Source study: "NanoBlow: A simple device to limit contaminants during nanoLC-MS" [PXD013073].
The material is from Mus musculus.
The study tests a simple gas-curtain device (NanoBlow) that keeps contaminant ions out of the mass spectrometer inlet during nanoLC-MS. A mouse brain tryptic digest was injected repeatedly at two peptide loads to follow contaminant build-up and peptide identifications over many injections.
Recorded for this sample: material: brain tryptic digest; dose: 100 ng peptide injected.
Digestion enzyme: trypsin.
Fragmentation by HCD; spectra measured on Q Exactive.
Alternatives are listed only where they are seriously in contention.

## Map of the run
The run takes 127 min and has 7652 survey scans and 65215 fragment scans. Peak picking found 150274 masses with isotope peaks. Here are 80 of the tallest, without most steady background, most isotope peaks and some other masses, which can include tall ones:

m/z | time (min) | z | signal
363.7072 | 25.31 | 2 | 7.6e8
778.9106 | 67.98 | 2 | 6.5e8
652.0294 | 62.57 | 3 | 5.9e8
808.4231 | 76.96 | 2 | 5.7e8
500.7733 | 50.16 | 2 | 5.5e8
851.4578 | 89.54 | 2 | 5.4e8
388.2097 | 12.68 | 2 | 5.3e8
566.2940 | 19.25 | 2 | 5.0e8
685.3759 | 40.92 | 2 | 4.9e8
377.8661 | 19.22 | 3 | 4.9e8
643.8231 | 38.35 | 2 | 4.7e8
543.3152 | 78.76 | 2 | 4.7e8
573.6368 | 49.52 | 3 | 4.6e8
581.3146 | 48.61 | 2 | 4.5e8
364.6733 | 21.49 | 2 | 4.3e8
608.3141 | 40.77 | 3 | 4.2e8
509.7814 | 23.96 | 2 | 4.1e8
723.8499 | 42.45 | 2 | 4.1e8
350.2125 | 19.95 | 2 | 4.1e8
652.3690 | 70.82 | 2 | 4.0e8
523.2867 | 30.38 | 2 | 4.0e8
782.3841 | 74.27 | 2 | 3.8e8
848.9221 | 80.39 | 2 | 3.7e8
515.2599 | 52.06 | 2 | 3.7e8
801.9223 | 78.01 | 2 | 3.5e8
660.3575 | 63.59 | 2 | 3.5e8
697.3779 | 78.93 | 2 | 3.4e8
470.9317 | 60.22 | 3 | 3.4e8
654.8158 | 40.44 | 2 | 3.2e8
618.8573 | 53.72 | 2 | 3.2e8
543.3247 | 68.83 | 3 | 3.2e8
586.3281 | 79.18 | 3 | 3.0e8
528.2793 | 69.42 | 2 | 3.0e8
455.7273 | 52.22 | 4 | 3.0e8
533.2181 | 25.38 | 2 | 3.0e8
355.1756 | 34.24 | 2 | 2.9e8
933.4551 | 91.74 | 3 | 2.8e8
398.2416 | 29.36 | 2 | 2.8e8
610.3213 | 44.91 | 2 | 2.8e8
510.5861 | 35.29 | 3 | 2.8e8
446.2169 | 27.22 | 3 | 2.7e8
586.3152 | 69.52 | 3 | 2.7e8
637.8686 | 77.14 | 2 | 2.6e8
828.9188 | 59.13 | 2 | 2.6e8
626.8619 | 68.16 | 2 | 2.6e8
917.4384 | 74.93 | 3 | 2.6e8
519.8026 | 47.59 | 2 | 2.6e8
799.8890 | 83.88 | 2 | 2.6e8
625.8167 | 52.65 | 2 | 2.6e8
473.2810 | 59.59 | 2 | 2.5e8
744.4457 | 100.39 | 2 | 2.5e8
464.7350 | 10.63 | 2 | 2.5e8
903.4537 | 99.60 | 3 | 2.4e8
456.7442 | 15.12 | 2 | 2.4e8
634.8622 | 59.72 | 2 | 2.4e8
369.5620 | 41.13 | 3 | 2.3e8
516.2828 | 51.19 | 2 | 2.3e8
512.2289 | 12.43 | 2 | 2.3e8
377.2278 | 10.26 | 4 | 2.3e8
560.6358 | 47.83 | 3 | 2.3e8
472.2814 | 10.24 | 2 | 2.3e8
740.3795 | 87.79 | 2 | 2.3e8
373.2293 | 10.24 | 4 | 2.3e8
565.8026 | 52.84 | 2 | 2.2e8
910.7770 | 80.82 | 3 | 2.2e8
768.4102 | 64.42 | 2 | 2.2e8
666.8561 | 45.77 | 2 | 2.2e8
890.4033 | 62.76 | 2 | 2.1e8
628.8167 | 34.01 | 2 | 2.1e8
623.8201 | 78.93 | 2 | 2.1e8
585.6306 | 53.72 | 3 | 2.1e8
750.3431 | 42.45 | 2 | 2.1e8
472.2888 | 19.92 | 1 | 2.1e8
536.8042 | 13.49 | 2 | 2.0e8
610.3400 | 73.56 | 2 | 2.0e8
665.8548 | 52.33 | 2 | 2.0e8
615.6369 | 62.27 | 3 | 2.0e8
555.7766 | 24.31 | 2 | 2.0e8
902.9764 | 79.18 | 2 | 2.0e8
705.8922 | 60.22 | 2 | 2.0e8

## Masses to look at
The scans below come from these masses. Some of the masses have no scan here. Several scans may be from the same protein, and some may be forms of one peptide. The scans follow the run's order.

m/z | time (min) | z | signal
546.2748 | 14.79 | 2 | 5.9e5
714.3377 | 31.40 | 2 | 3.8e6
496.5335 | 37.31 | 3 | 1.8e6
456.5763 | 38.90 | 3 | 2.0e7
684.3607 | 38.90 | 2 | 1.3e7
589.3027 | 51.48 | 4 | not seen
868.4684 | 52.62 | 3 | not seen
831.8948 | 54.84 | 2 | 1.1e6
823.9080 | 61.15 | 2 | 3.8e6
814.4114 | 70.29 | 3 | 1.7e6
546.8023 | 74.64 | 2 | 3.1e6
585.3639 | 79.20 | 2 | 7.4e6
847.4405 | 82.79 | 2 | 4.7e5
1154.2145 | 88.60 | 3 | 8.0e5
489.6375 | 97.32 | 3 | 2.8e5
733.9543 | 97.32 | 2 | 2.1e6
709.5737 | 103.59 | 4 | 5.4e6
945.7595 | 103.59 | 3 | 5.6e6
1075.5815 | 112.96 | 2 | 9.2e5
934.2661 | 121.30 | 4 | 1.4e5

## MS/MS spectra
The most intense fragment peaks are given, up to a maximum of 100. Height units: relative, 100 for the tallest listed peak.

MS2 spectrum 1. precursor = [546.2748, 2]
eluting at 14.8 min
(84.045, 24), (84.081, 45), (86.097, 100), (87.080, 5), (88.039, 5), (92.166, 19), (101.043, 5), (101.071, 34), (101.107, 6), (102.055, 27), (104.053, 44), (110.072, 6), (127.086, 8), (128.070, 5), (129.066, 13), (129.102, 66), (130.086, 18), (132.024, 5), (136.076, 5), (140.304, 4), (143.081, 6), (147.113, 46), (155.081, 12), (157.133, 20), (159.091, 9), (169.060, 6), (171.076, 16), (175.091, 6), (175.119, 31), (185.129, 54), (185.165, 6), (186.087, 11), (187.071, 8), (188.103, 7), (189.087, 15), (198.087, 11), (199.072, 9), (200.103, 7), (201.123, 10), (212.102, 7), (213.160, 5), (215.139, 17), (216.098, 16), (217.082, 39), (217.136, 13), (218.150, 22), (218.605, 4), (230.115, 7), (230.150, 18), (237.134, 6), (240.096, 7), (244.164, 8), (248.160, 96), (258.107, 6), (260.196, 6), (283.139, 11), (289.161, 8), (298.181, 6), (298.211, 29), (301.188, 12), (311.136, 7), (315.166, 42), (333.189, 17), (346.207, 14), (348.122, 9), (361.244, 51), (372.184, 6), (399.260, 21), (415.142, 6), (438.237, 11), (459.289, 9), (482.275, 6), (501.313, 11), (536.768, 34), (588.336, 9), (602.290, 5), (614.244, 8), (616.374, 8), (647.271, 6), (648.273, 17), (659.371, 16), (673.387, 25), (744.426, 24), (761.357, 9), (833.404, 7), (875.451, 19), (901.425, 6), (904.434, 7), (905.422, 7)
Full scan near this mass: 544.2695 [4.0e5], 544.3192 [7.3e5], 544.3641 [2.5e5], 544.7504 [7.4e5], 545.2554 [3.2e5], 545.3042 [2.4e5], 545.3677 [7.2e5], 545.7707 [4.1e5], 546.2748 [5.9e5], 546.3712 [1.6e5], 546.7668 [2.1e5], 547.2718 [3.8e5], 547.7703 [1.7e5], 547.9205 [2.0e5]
Proposed peptides:
#1 QSSEAEIQAK as its M+1 isotope - 90%
#2 SEMTPTGAGLK - 5%
Another sequence also explains some of the peaks.
Source protein: Plectin (Plec, Q9QXS1)
Peak annotations, taking the likeliest candidate: 86.097 -> L/I immonium | 129.102 -> y1-H2O | 147.113 -> y1 | 84.081 -> K-NH3 immonium | 101.071 -> a1 | 536.768 -> p-H2O^2 | 102.055 -> E immonium | 84.045 -> E-H2O immonium | 218.150 -> y2 | 875.451 -> y8 | 130.086 -> y1-NH3 | 216.098 -> b2 | 659.371 -> y6 | 346.207 -> y3 | 198.087 -> b2-H2O | 201.123 -> y2-NH3 | 588.336 -> y5 | 199.072 -> b2-NH3 | 459.289 -> y4 | 614.244 -> b6-H2O | 188.103 -> a2 | 415.142 -> b4-NH3 | 101.107 -> K immonium

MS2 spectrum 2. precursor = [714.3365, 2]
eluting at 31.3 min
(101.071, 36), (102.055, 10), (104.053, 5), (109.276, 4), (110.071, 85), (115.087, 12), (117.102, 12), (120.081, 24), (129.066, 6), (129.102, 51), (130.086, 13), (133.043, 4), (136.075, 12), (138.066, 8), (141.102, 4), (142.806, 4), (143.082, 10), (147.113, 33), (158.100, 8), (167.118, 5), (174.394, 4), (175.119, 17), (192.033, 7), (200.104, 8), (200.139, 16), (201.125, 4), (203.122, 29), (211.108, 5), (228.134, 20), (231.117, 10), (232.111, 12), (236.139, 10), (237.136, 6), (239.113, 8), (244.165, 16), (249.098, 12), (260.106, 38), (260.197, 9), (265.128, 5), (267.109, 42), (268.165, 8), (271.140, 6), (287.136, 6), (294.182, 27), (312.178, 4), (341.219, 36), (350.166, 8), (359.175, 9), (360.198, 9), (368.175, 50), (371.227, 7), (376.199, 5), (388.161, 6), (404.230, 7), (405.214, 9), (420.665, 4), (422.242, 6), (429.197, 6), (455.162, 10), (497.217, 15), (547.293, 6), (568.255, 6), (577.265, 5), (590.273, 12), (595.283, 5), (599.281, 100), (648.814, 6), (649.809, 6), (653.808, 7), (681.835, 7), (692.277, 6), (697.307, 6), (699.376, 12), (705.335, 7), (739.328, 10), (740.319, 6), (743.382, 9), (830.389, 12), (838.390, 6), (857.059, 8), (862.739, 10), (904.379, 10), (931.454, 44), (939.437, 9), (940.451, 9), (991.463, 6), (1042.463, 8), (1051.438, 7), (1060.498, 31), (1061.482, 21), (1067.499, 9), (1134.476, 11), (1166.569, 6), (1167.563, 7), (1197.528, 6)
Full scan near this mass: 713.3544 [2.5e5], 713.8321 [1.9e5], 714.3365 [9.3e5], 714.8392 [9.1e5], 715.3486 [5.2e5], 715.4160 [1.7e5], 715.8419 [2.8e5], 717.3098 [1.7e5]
Proposed peptides:
#1 MVHETSYSAQFK - 99%
Source protein: Microtubule-associated protein 6 (Map6, Q7TSJ2)
Peak annotations: 599.281 -> y10^2 | 110.071 -> H immonium | 129.102 -> y1-H2O | 368.175 -> b3 | 931.454 -> y8 | 267.109 -> internal-HE | 101.071 -> Q immonium | 147.113 -> y1 | 1060.498 -> y9 | 203.122 -> a2 | 294.182 -> y2 | 120.081 -> F immonium | 497.217 -> b4 | 130.086 -> y1-NH3 | 136.075 -> Y immonium | 249.098 -> internal-HE-H2O | 590.273 -> y10-H2O^2 | 1134.476 -> b10 | 231.117 -> b2 | 102.055 -> E immonium | 405.214 -> y3-NH3 | 743.382 -> y6 | 239.113 -> internal-HE-CO | 350.166 -> b3-H2O | 200.104 -> internal-AQ | 404.230 -> y3-H2O | 705.335 -> p-H2O^2 | 648.814 -> y11^2 | 287.136 -> internal-SAQ | 237.136 -> internal-VH | 422.242 -> y3 | 104.053 -> M immonium

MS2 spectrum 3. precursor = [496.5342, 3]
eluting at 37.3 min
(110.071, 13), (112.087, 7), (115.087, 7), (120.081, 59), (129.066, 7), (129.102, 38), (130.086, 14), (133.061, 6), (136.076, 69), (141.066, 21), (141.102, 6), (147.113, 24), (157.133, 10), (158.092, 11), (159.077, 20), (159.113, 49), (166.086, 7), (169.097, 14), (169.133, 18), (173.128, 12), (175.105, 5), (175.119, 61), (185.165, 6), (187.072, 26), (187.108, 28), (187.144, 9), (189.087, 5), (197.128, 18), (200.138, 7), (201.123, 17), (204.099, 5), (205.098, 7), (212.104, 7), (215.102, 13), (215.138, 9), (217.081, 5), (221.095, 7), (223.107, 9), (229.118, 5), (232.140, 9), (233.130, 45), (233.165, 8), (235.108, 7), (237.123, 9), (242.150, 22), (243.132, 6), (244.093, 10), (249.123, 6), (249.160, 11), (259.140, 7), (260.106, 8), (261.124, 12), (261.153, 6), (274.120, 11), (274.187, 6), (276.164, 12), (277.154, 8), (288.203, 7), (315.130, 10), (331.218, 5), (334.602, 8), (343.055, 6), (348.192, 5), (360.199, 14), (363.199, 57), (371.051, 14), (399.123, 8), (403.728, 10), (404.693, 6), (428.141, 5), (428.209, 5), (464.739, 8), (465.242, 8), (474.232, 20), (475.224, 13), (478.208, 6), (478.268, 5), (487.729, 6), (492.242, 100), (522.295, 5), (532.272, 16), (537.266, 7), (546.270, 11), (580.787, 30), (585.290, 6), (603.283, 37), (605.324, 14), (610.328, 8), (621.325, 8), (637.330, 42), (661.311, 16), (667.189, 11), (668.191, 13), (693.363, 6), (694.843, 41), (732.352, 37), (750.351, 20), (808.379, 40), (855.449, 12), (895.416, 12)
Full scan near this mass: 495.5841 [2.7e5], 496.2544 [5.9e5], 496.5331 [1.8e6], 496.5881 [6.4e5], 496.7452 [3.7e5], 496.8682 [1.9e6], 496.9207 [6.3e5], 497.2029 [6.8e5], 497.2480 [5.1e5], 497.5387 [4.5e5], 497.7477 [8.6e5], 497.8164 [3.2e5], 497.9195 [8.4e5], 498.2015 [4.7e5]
Proposed peptides:
#1 ADQLADESLESTR and an iron(III) ion in place of three protons (+52.911 Da), position not fixed by the fragments - 90%
Source protein: Synaptosomal-associated protein 25 (Snap25, P60879)
Peak annotations: 492.242 -> y4 | 175.119 -> y1 | 363.199 -> y3 | 187.072 -> b2 | 159.077 -> a2 | 474.232 -> y4-H2O | 605.324 -> y5 | 276.164 -> y2 | 667.189 -> b6 | 158.092 -> y1-NH3 | 315.130 -> b3 | 259.140 -> y2-NH3 | 112.087 -> R-NH3 immonium | 428.209 -> b4

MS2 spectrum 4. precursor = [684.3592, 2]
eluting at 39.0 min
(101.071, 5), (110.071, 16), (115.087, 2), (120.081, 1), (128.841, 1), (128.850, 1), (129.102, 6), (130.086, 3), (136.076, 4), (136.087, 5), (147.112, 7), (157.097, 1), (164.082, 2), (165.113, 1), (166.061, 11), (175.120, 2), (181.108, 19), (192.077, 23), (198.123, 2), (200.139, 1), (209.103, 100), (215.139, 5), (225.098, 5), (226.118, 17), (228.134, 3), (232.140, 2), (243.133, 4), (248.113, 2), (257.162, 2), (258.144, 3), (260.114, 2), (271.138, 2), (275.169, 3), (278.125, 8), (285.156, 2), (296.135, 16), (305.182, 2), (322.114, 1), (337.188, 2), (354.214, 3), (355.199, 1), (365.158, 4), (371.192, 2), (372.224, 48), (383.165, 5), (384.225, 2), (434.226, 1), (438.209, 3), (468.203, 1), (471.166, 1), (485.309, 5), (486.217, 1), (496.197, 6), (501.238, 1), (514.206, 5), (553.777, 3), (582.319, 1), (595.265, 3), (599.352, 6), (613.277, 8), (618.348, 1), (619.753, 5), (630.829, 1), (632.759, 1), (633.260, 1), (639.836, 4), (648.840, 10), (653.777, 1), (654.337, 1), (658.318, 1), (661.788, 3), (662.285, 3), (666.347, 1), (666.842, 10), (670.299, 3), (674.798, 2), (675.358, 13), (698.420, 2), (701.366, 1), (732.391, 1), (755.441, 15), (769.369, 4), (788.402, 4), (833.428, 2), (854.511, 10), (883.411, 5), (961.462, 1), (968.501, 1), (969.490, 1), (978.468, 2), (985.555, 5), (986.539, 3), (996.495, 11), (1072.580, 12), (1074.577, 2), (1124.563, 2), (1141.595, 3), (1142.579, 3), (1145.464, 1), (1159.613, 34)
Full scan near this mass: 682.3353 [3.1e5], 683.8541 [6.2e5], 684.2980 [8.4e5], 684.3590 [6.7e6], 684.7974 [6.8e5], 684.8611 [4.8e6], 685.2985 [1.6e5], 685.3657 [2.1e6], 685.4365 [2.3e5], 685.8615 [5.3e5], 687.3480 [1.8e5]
Proposed peptides:
#1 AHSSMVGVNLPQK - 99%
Source protein: Phosphoglycerate kinase 1 (Pgk1, P09411)
Peak annotations: 209.103 -> b2 | 372.224 -> y3 | 1159.613 -> y11 | 181.108 -> a2 | 226.118 -> internal-PQ | 110.071 -> H immonium | 296.135 -> b3 | 755.441 -> y7 | 675.358 -> p-H2O^2 | 1072.580 -> y10 | 996.495 -> b10 | 854.511 -> y8 | 648.840 -> y12^2 | 278.125 -> b3-H2O | 613.277 -> b6 | 147.112 -> y1 | 129.102 -> y1-H2O | 496.197 -> b5-H2O | 599.352 -> y5 | 883.411 -> b9 | 985.555 -> y9 | 485.309 -> y4 | 101.071 -> Q immonium | 514.206 -> b5 | 225.098 -> internal-HS | 383.165 -> b4 | 365.158 -> b4-H2O | 769.369 -> b8 | 639.836 -> y12-H2O^2 | 228.134 -> internal-NL | 354.214 -> y3-H2O | 275.169 -> y2 | 595.265 -> b6-H2O | 670.299 -> b7 | 258.144 -> y2-NH3 | 130.086 -> y1-NH3 | 1142.579 -> y11-NH3 | 1141.595 -> y11-H2O | 698.420 -> y6 | 257.162 -> y2-H2O | 384.225 -> internal-GVNL | 198.123 -> internal-PQ-CO | 271.138 -> internal-GVN | 200.139 -> internal-NL-CO | 968.501 -> a10 | 157.097 -> internal-VG | 582.319 -> y5-NH3 | 486.217 -> a5 | 355.199 -> y3-NH3

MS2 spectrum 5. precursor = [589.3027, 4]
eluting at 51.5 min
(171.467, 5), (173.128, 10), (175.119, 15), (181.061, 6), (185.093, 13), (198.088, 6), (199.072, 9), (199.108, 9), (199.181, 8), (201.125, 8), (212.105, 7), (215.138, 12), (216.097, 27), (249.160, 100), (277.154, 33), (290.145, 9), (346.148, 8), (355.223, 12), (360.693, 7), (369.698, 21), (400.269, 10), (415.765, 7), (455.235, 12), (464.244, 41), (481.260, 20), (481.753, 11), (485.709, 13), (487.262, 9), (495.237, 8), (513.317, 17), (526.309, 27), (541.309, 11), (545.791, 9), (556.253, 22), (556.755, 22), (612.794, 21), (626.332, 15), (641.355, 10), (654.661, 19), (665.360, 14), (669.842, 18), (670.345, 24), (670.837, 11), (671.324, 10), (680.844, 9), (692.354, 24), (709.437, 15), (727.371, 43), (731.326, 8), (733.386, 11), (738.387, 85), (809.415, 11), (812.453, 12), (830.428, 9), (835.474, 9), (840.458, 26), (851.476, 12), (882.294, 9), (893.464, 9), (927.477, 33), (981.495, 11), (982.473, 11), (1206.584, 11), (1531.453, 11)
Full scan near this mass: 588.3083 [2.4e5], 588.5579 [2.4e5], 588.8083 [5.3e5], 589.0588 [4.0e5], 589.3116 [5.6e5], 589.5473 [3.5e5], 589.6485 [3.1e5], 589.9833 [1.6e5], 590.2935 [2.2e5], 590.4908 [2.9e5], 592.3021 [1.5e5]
Proposed peptides: no peptide assigned

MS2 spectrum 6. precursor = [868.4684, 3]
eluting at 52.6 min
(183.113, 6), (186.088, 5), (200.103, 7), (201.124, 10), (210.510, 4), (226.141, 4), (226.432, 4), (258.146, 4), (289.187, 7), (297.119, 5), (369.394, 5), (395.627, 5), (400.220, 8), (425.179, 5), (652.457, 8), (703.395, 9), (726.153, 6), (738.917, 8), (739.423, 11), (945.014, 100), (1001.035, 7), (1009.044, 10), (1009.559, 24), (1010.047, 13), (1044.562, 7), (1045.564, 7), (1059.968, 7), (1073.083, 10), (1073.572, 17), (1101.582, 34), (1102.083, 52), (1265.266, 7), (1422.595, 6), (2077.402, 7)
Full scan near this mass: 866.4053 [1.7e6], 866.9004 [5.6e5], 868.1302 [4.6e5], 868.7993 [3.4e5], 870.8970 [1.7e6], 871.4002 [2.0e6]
Proposed peptides: unknown

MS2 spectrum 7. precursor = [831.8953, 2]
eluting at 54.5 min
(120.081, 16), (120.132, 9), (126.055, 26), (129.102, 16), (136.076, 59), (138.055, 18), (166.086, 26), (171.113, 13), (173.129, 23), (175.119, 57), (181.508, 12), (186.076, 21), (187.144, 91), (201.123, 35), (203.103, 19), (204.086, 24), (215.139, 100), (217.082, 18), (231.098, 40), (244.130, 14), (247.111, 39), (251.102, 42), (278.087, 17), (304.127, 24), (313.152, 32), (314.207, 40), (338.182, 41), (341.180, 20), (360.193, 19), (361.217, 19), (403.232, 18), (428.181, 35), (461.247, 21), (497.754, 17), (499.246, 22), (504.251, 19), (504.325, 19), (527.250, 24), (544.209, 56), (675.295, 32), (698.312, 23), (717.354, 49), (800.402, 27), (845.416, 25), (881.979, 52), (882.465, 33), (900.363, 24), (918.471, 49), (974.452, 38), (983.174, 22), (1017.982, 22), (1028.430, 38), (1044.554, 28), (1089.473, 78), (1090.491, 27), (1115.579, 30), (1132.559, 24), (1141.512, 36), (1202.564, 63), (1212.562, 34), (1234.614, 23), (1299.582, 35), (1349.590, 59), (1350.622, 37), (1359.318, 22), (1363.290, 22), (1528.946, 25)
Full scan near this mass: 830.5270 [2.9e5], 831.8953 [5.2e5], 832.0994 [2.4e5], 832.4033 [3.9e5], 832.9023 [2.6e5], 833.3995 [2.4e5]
Proposed peptides:
#1 TLVM(ox)LDEQGEQLDR - 90%
Source protein: a variant or close relative of Synaptosomal-associated protein 25 (Snap25, P60879)
Peak annotations: 215.139 -> b2 | 187.144 -> a2 | 1089.473 -> y9 | 1202.564 -> y10 | 1349.590 -> y11 | 175.119 -> y1 | 717.354 -> y6 | 314.207 -> b3 | 974.452 -> y8 | 675.295 -> y11^2 | 800.402 -> b7-H2O | 845.416 -> y7 | 461.247 -> b4 | 360.193 -> internal-LVM(ox) | 403.232 -> y3

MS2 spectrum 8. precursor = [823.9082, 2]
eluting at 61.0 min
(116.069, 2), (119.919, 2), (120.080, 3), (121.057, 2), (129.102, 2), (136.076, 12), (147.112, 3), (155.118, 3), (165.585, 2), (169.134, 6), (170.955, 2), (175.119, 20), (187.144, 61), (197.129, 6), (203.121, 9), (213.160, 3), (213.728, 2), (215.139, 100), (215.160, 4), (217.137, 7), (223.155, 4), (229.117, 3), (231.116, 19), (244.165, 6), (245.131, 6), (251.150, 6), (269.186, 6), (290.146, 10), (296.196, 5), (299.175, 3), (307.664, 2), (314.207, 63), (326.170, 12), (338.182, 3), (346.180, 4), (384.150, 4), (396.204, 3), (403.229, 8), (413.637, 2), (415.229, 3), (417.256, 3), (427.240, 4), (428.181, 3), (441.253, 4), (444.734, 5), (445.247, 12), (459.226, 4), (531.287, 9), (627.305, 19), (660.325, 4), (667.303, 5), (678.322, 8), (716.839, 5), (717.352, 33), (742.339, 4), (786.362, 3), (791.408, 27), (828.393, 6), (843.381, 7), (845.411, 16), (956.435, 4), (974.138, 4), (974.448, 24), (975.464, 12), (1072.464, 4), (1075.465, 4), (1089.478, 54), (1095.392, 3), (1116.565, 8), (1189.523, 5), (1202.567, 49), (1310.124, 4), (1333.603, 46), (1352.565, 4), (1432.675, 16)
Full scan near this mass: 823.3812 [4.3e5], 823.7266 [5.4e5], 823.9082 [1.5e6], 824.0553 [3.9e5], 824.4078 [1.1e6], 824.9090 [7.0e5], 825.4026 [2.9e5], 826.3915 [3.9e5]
Relative to scan 7, this peptide measures about 15.97 Da lighter. The peaks in common include that scan's b3, y1, y3, y6, y7, y8, y9 and y10. Moved by the same mass, divided by the ion's charge: scan 7's y11 to 1333.603, y11^2 to 667.303.
Proposed peptides:
#1 TLVMLDEQGEQLDR - 99%
Source protein: a variant or close relative of Synaptosomal-associated protein 25 (Snap25, P60879)
Peak annotations: 215.139 -> b2 | 314.207 -> b3 | 187.144 -> a2 | 1089.478 -> y9 | 1202.567 -> y10 | 1333.603 -> y11 | 717.352 -> y6 | 974.448 -> y8 | 175.119 -> y1 | 231.116 -> internal-VM | 1432.675 -> y12 | 845.411 -> y7 | 445.247 -> b4 | 290.146 -> y2 | 531.287 -> y4 | 203.121 -> internal-VM-CO | 403.229 -> y3 | 217.137 -> internal-ML-CO | 245.131 -> internal-ML | 197.129 -> b2-H2O | 667.303 -> y11^2 | 296.196 -> b3-H2O | 716.839 -> y12^2 | 660.325 -> y5 | 459.226 -> internal-VMLD | 956.435 -> y8-H2O | 427.240 -> b4-H2O | 229.117 -> internal-LD | 417.256 -> a4 | 213.160 -> internal-LV

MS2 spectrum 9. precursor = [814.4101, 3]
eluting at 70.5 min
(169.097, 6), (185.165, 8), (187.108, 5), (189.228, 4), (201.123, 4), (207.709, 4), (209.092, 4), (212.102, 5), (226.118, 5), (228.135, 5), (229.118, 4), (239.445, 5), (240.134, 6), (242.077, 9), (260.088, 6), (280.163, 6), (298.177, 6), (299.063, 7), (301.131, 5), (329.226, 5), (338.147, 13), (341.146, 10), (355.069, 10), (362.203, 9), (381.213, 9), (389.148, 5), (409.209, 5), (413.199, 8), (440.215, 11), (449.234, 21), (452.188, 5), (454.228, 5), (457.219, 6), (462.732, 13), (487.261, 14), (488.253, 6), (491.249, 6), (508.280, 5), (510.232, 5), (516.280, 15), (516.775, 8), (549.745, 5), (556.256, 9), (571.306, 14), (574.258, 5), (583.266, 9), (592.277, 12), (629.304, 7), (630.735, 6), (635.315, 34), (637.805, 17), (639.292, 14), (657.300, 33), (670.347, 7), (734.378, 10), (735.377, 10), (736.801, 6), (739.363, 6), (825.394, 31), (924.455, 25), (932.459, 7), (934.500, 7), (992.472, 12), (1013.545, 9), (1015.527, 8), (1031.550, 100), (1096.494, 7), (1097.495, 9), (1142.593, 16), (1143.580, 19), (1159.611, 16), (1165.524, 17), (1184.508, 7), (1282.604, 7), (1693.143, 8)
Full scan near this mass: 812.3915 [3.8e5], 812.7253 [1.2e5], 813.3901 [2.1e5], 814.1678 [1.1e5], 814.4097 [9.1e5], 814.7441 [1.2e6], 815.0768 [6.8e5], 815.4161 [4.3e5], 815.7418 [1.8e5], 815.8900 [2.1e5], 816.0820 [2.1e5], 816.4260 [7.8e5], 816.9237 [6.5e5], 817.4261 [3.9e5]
Proposed peptides:
#1 AEHFATPAVGDSVQPSLVWSSQK - 99%
Source protein: RAB11-binding protein RELCH (Relch, Q148V7)
Peak annotations: 1031.550 -> y9 | 635.315 -> y5 | 657.300 -> b6 | 825.394 -> b8 | 924.455 -> b9 | 449.234 -> y4 | 1165.524 -> b12-H2O | 1159.611 -> y10 | 1142.593 -> y10-NH3 | 516.280 -> y9^2 | 571.306 -> y10-H2O^2 | 639.292 -> b6-H2O | 462.732 -> b9^2 | 338.147 -> b3 | 592.277 -> b12^2 | 440.215 -> internal-PAVGD | 734.378 -> y6 | 583.266 -> b12-H2O^2 | 242.077 -> internal-GDS-H2O | 556.256 -> b5 | 1013.545 -> y9-H2O | 362.203 -> y3 | 1097.495 -> b11 M+1 | 413.199 -> b8^2 | 629.304 -> a6 | 1096.494 -> b11 | 1282.604 -> b13 | 934.500 -> y8 | 260.088 -> internal-GDS | 298.177 -> internal-PSL | 169.097 -> internal-PA | 491.249 -> b10^2 | 280.163 -> internal-PSL-H2O | 457.219 -> internal-HFAT | 226.118 -> internal-QP | 228.135 -> internal-VQ | 187.108 -> internal-SV | 201.123 -> internal-SL

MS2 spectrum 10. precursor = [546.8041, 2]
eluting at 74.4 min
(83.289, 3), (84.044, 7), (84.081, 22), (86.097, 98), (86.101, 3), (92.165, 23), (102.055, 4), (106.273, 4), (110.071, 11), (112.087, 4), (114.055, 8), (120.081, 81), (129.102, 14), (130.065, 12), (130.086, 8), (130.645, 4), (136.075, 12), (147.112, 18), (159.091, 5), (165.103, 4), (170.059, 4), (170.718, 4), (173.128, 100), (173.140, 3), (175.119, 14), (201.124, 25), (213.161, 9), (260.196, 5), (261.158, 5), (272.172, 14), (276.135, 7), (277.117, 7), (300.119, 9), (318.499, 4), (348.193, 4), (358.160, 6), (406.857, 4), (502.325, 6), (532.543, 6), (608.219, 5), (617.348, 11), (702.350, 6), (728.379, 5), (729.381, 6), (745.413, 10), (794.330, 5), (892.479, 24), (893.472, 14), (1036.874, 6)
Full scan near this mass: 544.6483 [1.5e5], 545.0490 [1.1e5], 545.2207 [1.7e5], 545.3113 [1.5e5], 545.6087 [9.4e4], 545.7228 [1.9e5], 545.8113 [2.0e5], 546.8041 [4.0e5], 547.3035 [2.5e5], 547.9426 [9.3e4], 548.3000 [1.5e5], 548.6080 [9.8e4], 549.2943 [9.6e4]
Proposed peptides:
#1 SLFQDLELK - 99%
Source protein: Glutamate receptor 2 (Gria2, P23819)
Peak annotations: 173.128 -> a2 | 86.097 -> L/I immonium | 120.081 -> F immonium | 201.124 -> b2 | 892.479 -> y7 | 84.081 -> K-NH3 immonium | 147.112 -> y1 | 129.102 -> y1-H2O | 617.348 -> y5 | 745.413 -> y6 | 130.086 -> y1-NH3 | 84.044 -> E-H2O immonium | 276.135 -> internal-FQ | 502.325 -> y4 | 358.160 -> internal-DLE | 260.196 -> y2 | 728.379 -> y6-NH3 | 261.158 -> internal-LF | 348.193 -> b3 | 102.055 -> E immonium

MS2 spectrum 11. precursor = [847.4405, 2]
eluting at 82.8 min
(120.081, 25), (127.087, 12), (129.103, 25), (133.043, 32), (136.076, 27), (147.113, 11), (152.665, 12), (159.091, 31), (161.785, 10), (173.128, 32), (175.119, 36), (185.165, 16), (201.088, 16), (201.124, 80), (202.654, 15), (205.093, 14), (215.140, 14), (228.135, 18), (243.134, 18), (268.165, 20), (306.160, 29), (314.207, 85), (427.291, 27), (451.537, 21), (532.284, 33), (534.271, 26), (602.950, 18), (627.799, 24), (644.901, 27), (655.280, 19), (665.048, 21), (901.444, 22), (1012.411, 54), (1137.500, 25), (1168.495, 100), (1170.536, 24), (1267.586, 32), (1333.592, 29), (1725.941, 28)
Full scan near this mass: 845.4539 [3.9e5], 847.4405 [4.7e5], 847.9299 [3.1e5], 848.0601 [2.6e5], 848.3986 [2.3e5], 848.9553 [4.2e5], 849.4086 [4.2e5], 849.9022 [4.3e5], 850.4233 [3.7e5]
Proposed peptides:
#1 SIIIVGVGNADFSDMR - 99%
Source protein: Copine-6 (Cpne6, Q9Z140)
Peak annotations: 1168.495 -> y11 | 314.207 -> b3 | 201.124 -> b2 | 1012.411 -> y9 | 175.119 -> y1 | 1267.586 -> y12 | 173.128 -> a2 | 306.160 -> y2 | 427.291 -> b4 | 120.081 -> F immonium | 655.280 -> y5

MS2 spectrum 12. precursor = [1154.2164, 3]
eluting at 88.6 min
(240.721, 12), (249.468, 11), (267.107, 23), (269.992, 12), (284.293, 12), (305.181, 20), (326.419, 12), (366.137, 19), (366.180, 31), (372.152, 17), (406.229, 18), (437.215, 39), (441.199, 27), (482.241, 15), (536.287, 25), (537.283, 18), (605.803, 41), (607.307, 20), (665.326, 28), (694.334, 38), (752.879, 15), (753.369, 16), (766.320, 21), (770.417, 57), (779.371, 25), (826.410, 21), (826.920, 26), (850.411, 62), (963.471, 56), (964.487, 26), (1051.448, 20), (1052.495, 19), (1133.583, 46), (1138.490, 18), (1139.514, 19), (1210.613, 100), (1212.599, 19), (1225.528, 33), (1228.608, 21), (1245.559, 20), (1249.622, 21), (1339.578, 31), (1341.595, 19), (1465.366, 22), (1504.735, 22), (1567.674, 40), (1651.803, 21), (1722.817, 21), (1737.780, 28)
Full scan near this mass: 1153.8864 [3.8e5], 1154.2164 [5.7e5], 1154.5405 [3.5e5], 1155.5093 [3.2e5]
Proposed peptides: no confident match

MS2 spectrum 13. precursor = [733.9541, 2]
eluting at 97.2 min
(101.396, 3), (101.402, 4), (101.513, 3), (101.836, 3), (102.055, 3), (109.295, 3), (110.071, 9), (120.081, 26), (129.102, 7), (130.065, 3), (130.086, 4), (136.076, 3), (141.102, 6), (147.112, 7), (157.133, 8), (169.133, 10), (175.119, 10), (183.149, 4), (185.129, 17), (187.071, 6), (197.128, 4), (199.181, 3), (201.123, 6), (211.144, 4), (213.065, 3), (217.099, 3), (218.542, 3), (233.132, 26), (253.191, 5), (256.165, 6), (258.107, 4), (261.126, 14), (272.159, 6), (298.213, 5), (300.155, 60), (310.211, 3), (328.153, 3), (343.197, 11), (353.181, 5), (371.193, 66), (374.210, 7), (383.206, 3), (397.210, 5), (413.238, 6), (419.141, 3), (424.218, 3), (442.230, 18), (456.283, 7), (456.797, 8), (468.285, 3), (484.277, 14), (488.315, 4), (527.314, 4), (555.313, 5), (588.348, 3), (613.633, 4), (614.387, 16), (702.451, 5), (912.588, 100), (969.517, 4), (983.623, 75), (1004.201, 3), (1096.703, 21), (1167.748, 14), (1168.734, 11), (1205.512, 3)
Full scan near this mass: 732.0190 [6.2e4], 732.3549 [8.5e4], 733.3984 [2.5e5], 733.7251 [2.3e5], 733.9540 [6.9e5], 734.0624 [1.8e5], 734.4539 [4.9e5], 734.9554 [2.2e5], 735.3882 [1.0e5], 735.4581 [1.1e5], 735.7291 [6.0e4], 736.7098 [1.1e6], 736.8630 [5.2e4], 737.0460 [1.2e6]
Proposed peptides:
#1 ADIAIAPLTITLVR - 99%
Source protein: Glutamate receptor 2 (Gria2, P23819)
Peak annotations: 912.588 -> y8 | 983.623 -> y9 | 371.193 -> b4 | 300.155 -> b3 | 1096.703 -> y10 | 185.129 -> internal-IA | 484.277 -> b5 | 1167.748 -> y11 | 343.197 -> a4 | 175.119 -> y1 | 456.797 -> y8^2 | 157.133 -> internal-IA-CO | 456.283 -> a5 | 413.238 -> internal-DIAI | 187.071 -> b2 | 272.159 -> a3 | 256.165 -> internal-AIA | 353.181 -> b4-H2O | 298.213 -> internal-IAI | 555.313 -> b6 | 702.451 -> y6 | 488.315 -> y4 | 183.149 -> internal-PL-CO | 211.144 -> internal-PL

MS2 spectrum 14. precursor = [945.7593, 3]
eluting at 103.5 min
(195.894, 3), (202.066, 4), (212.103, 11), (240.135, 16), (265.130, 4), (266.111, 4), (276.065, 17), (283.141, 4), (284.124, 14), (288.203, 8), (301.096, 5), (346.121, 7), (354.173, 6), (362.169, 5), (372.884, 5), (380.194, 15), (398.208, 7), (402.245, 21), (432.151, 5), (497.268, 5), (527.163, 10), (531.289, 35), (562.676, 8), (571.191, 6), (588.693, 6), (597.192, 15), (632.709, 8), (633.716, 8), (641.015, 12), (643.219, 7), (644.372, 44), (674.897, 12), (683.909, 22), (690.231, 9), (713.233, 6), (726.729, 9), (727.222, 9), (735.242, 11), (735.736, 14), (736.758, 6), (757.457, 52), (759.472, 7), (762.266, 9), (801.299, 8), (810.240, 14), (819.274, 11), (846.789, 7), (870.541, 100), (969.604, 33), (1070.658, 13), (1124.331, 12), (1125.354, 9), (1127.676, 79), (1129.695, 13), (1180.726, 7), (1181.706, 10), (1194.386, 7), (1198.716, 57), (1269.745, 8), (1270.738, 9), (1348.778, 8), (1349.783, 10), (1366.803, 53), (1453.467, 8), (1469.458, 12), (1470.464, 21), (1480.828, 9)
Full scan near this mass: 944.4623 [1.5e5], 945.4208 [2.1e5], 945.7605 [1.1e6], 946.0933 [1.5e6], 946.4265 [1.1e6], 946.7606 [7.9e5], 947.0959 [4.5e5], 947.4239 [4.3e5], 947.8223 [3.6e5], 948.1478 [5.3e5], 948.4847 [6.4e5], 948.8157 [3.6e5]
Proposed peptides:
#1 DC(cam)VGPEVENAC(cam)ANPAAGTVILLENLR with an iron(III) ion in place of three protons (+52.911 Da); the site is not settled - 90%
Source protein: Phosphoglycerate kinase 1 (Pgk1, P09411)
Peak annotations: 870.541 -> y7 | 1127.676 -> y10 | 1198.716 -> y11 | 1366.803 -> y13 | 757.457 -> y6 | 644.372 -> y5 | 531.289 -> y4 | 969.604 -> y8 | 683.909 -> y13^2 | 1470.464 -> b13 M+1 | 402.245 -> y3 | 276.065 -> b2 | 240.135 -> internal-PAA | 810.240 -> b7 | 1070.658 -> y9 | 1469.458 -> b13 | 674.897 -> y13-H2O^2 | 212.103 -> internal-NP | 1349.783 -> y13-NH3 | 1270.738 -> y12 M+1 | 1480.828 -> y14 | 1348.778 -> y13-H2O | 288.203 -> y2 | 1269.745 -> y12 | 346.121 -> internal-NAC(cam) | 497.268 -> internal-PAAGTV | 432.151 -> b4 | 283.141 -> internal-ANP

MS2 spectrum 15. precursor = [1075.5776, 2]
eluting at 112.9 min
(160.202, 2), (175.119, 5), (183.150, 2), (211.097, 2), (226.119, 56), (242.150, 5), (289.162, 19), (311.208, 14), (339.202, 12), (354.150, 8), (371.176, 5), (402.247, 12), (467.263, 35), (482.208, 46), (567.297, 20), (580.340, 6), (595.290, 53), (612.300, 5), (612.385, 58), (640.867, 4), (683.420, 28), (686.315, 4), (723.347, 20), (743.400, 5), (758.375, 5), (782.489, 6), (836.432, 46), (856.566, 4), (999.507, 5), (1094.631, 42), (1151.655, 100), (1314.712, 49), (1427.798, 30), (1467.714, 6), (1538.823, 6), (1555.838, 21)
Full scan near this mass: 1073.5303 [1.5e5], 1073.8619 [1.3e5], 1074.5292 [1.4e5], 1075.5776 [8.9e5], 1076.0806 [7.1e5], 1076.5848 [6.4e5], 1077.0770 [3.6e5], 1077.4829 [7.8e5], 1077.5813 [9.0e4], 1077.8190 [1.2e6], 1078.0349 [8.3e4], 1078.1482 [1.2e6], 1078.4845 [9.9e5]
Proposed peptides:
#1 C(pyrocam)LPQIQLYGPTNVAPIINR - 70%
Source protein: Copine-6 (Cpne6, Q9Z140), if the peptide is right
Peak annotations: 1151.655 -> y11 | 612.385 -> y5 | 226.119 -> internal-PQ | 595.290 -> b5 | 1314.712 -> y12 | 482.208 -> b4 | 836.432 -> b7 | 1094.631 -> y10 | 467.263 -> internal-PQIQ | 1427.798 -> y13 | 683.420 -> y6 | 1555.838 -> y14 | 723.347 -> b6 | 567.297 -> a5 | 289.162 -> y2 | 339.202 -> internal-LPQ | 402.247 -> y3 | 354.150 -> b3 | 782.489 -> y7 | 1538.823 -> y14-NH3 | 1467.714 -> b13 | 999.507 -> b8 | 175.119 -> y1 | 242.150 -> internal-QI

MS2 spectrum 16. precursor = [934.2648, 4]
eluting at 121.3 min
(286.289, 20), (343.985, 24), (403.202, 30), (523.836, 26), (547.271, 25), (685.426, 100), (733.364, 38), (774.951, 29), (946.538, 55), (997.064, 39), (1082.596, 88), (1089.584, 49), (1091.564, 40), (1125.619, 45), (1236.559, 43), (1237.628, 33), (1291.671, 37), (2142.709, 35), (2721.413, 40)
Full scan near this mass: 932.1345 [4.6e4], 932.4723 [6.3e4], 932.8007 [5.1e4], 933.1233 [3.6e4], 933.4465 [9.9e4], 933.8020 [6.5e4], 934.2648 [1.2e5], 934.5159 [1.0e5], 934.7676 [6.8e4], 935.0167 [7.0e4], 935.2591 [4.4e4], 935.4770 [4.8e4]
Proposed peptides:
#1 VVSATHQVFLPAYAAWTTELGN(deam)LQSHLIPTLLNK - 35%
#2 VVSATHQVFLPAYAAWTTELGNLQ(deam)SHLIPTLLNK - 20%
Positional isomers that this scan does not fully resolve.
Source protein: RAB11-binding protein RELCH (Relch, Q148V7), if the peptide is right
Peak annotations, taking the likeliest candidate: 685.426 -> y6 | 1082.596 -> b10 | 946.538 -> y17^2 | 1125.619 -> y20^2 | 997.064 -> y18^2 | 1291.671 -> b24-NH3^2 | 403.202 -> internal-PAYA | 774.951 -> y14^2

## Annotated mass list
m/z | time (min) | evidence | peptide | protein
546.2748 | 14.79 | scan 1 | QSSEAEIQAK as its M+1 isotope | Plec
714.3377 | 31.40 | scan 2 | MVHETSYSAQFK | Map6
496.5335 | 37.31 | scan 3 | ADQLADESLESTR plus an iron(III) ion in place of three protons (+52.911 Da), site not determined | Snap25
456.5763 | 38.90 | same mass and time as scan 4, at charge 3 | AHSSMVGVNLPQK | Pgk1
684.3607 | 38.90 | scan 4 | AHSSMVGVNLPQK | Pgk1
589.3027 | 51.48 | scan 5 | unassigned | -
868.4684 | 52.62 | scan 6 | unassigned | -
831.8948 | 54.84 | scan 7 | TLVM(ox)LDEQGEQLDR | a variant or close relative of Snap25
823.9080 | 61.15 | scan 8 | TLVMLDEQGEQLDR | a variant or close relative of Snap25
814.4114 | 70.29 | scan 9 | AEHFATPAVGDSVQPSLVWSSQK | Relch
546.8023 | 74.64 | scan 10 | SLFQDLELK | Gria2
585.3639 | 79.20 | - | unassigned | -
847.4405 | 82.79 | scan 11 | SIIIVGVGNADFSDMR | Cpne6
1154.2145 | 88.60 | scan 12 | unassigned | -
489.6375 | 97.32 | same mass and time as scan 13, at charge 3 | ADIAIAPLTITLVR | Gria2
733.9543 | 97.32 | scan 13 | ADIAIAPLTITLVR | Gria2
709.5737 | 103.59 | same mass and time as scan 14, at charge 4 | DC(cam)VGPEVENAC(cam)ANPAAGTVILLENLR and an iron(III) ion in place of three protons (+52.911 Da), position not fixed by the fragments | Pgk1
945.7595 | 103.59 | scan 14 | DC(cam)VGPEVENAC(cam)ANPAAGTVILLENLR + an iron(III) ion in place of three protons (+52.911 Da) (site open) | Pgk1
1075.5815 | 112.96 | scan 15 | C(pyrocam)LPQIQLYGPTNVAPIINR (uncertain) | Cpne6, if the peptide is right
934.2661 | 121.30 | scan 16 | VVSATHQVFLPAYAAWTTELGN(deam)LQSHLIPTLLNK (only a guess) | Relch, if the peptide is right

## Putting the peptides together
- Scans 3, 7 and 8: 2 peptides of Synaptosomal-associated protein 25 (Snap25, P60879) or of its close relatives.
- Scans 4 and 14: 2 peptides of Phosphoglycerate kinase 1 (Pgk1, P09411). These scans cover residues 98-123 and 172-184 of its 417 residues.
- Scans 10 and 13: 2 peptides of Glutamate receptor 2 (Gria2, P23819). These scans cover residues 194-202 and 493-506 of its 883 residues.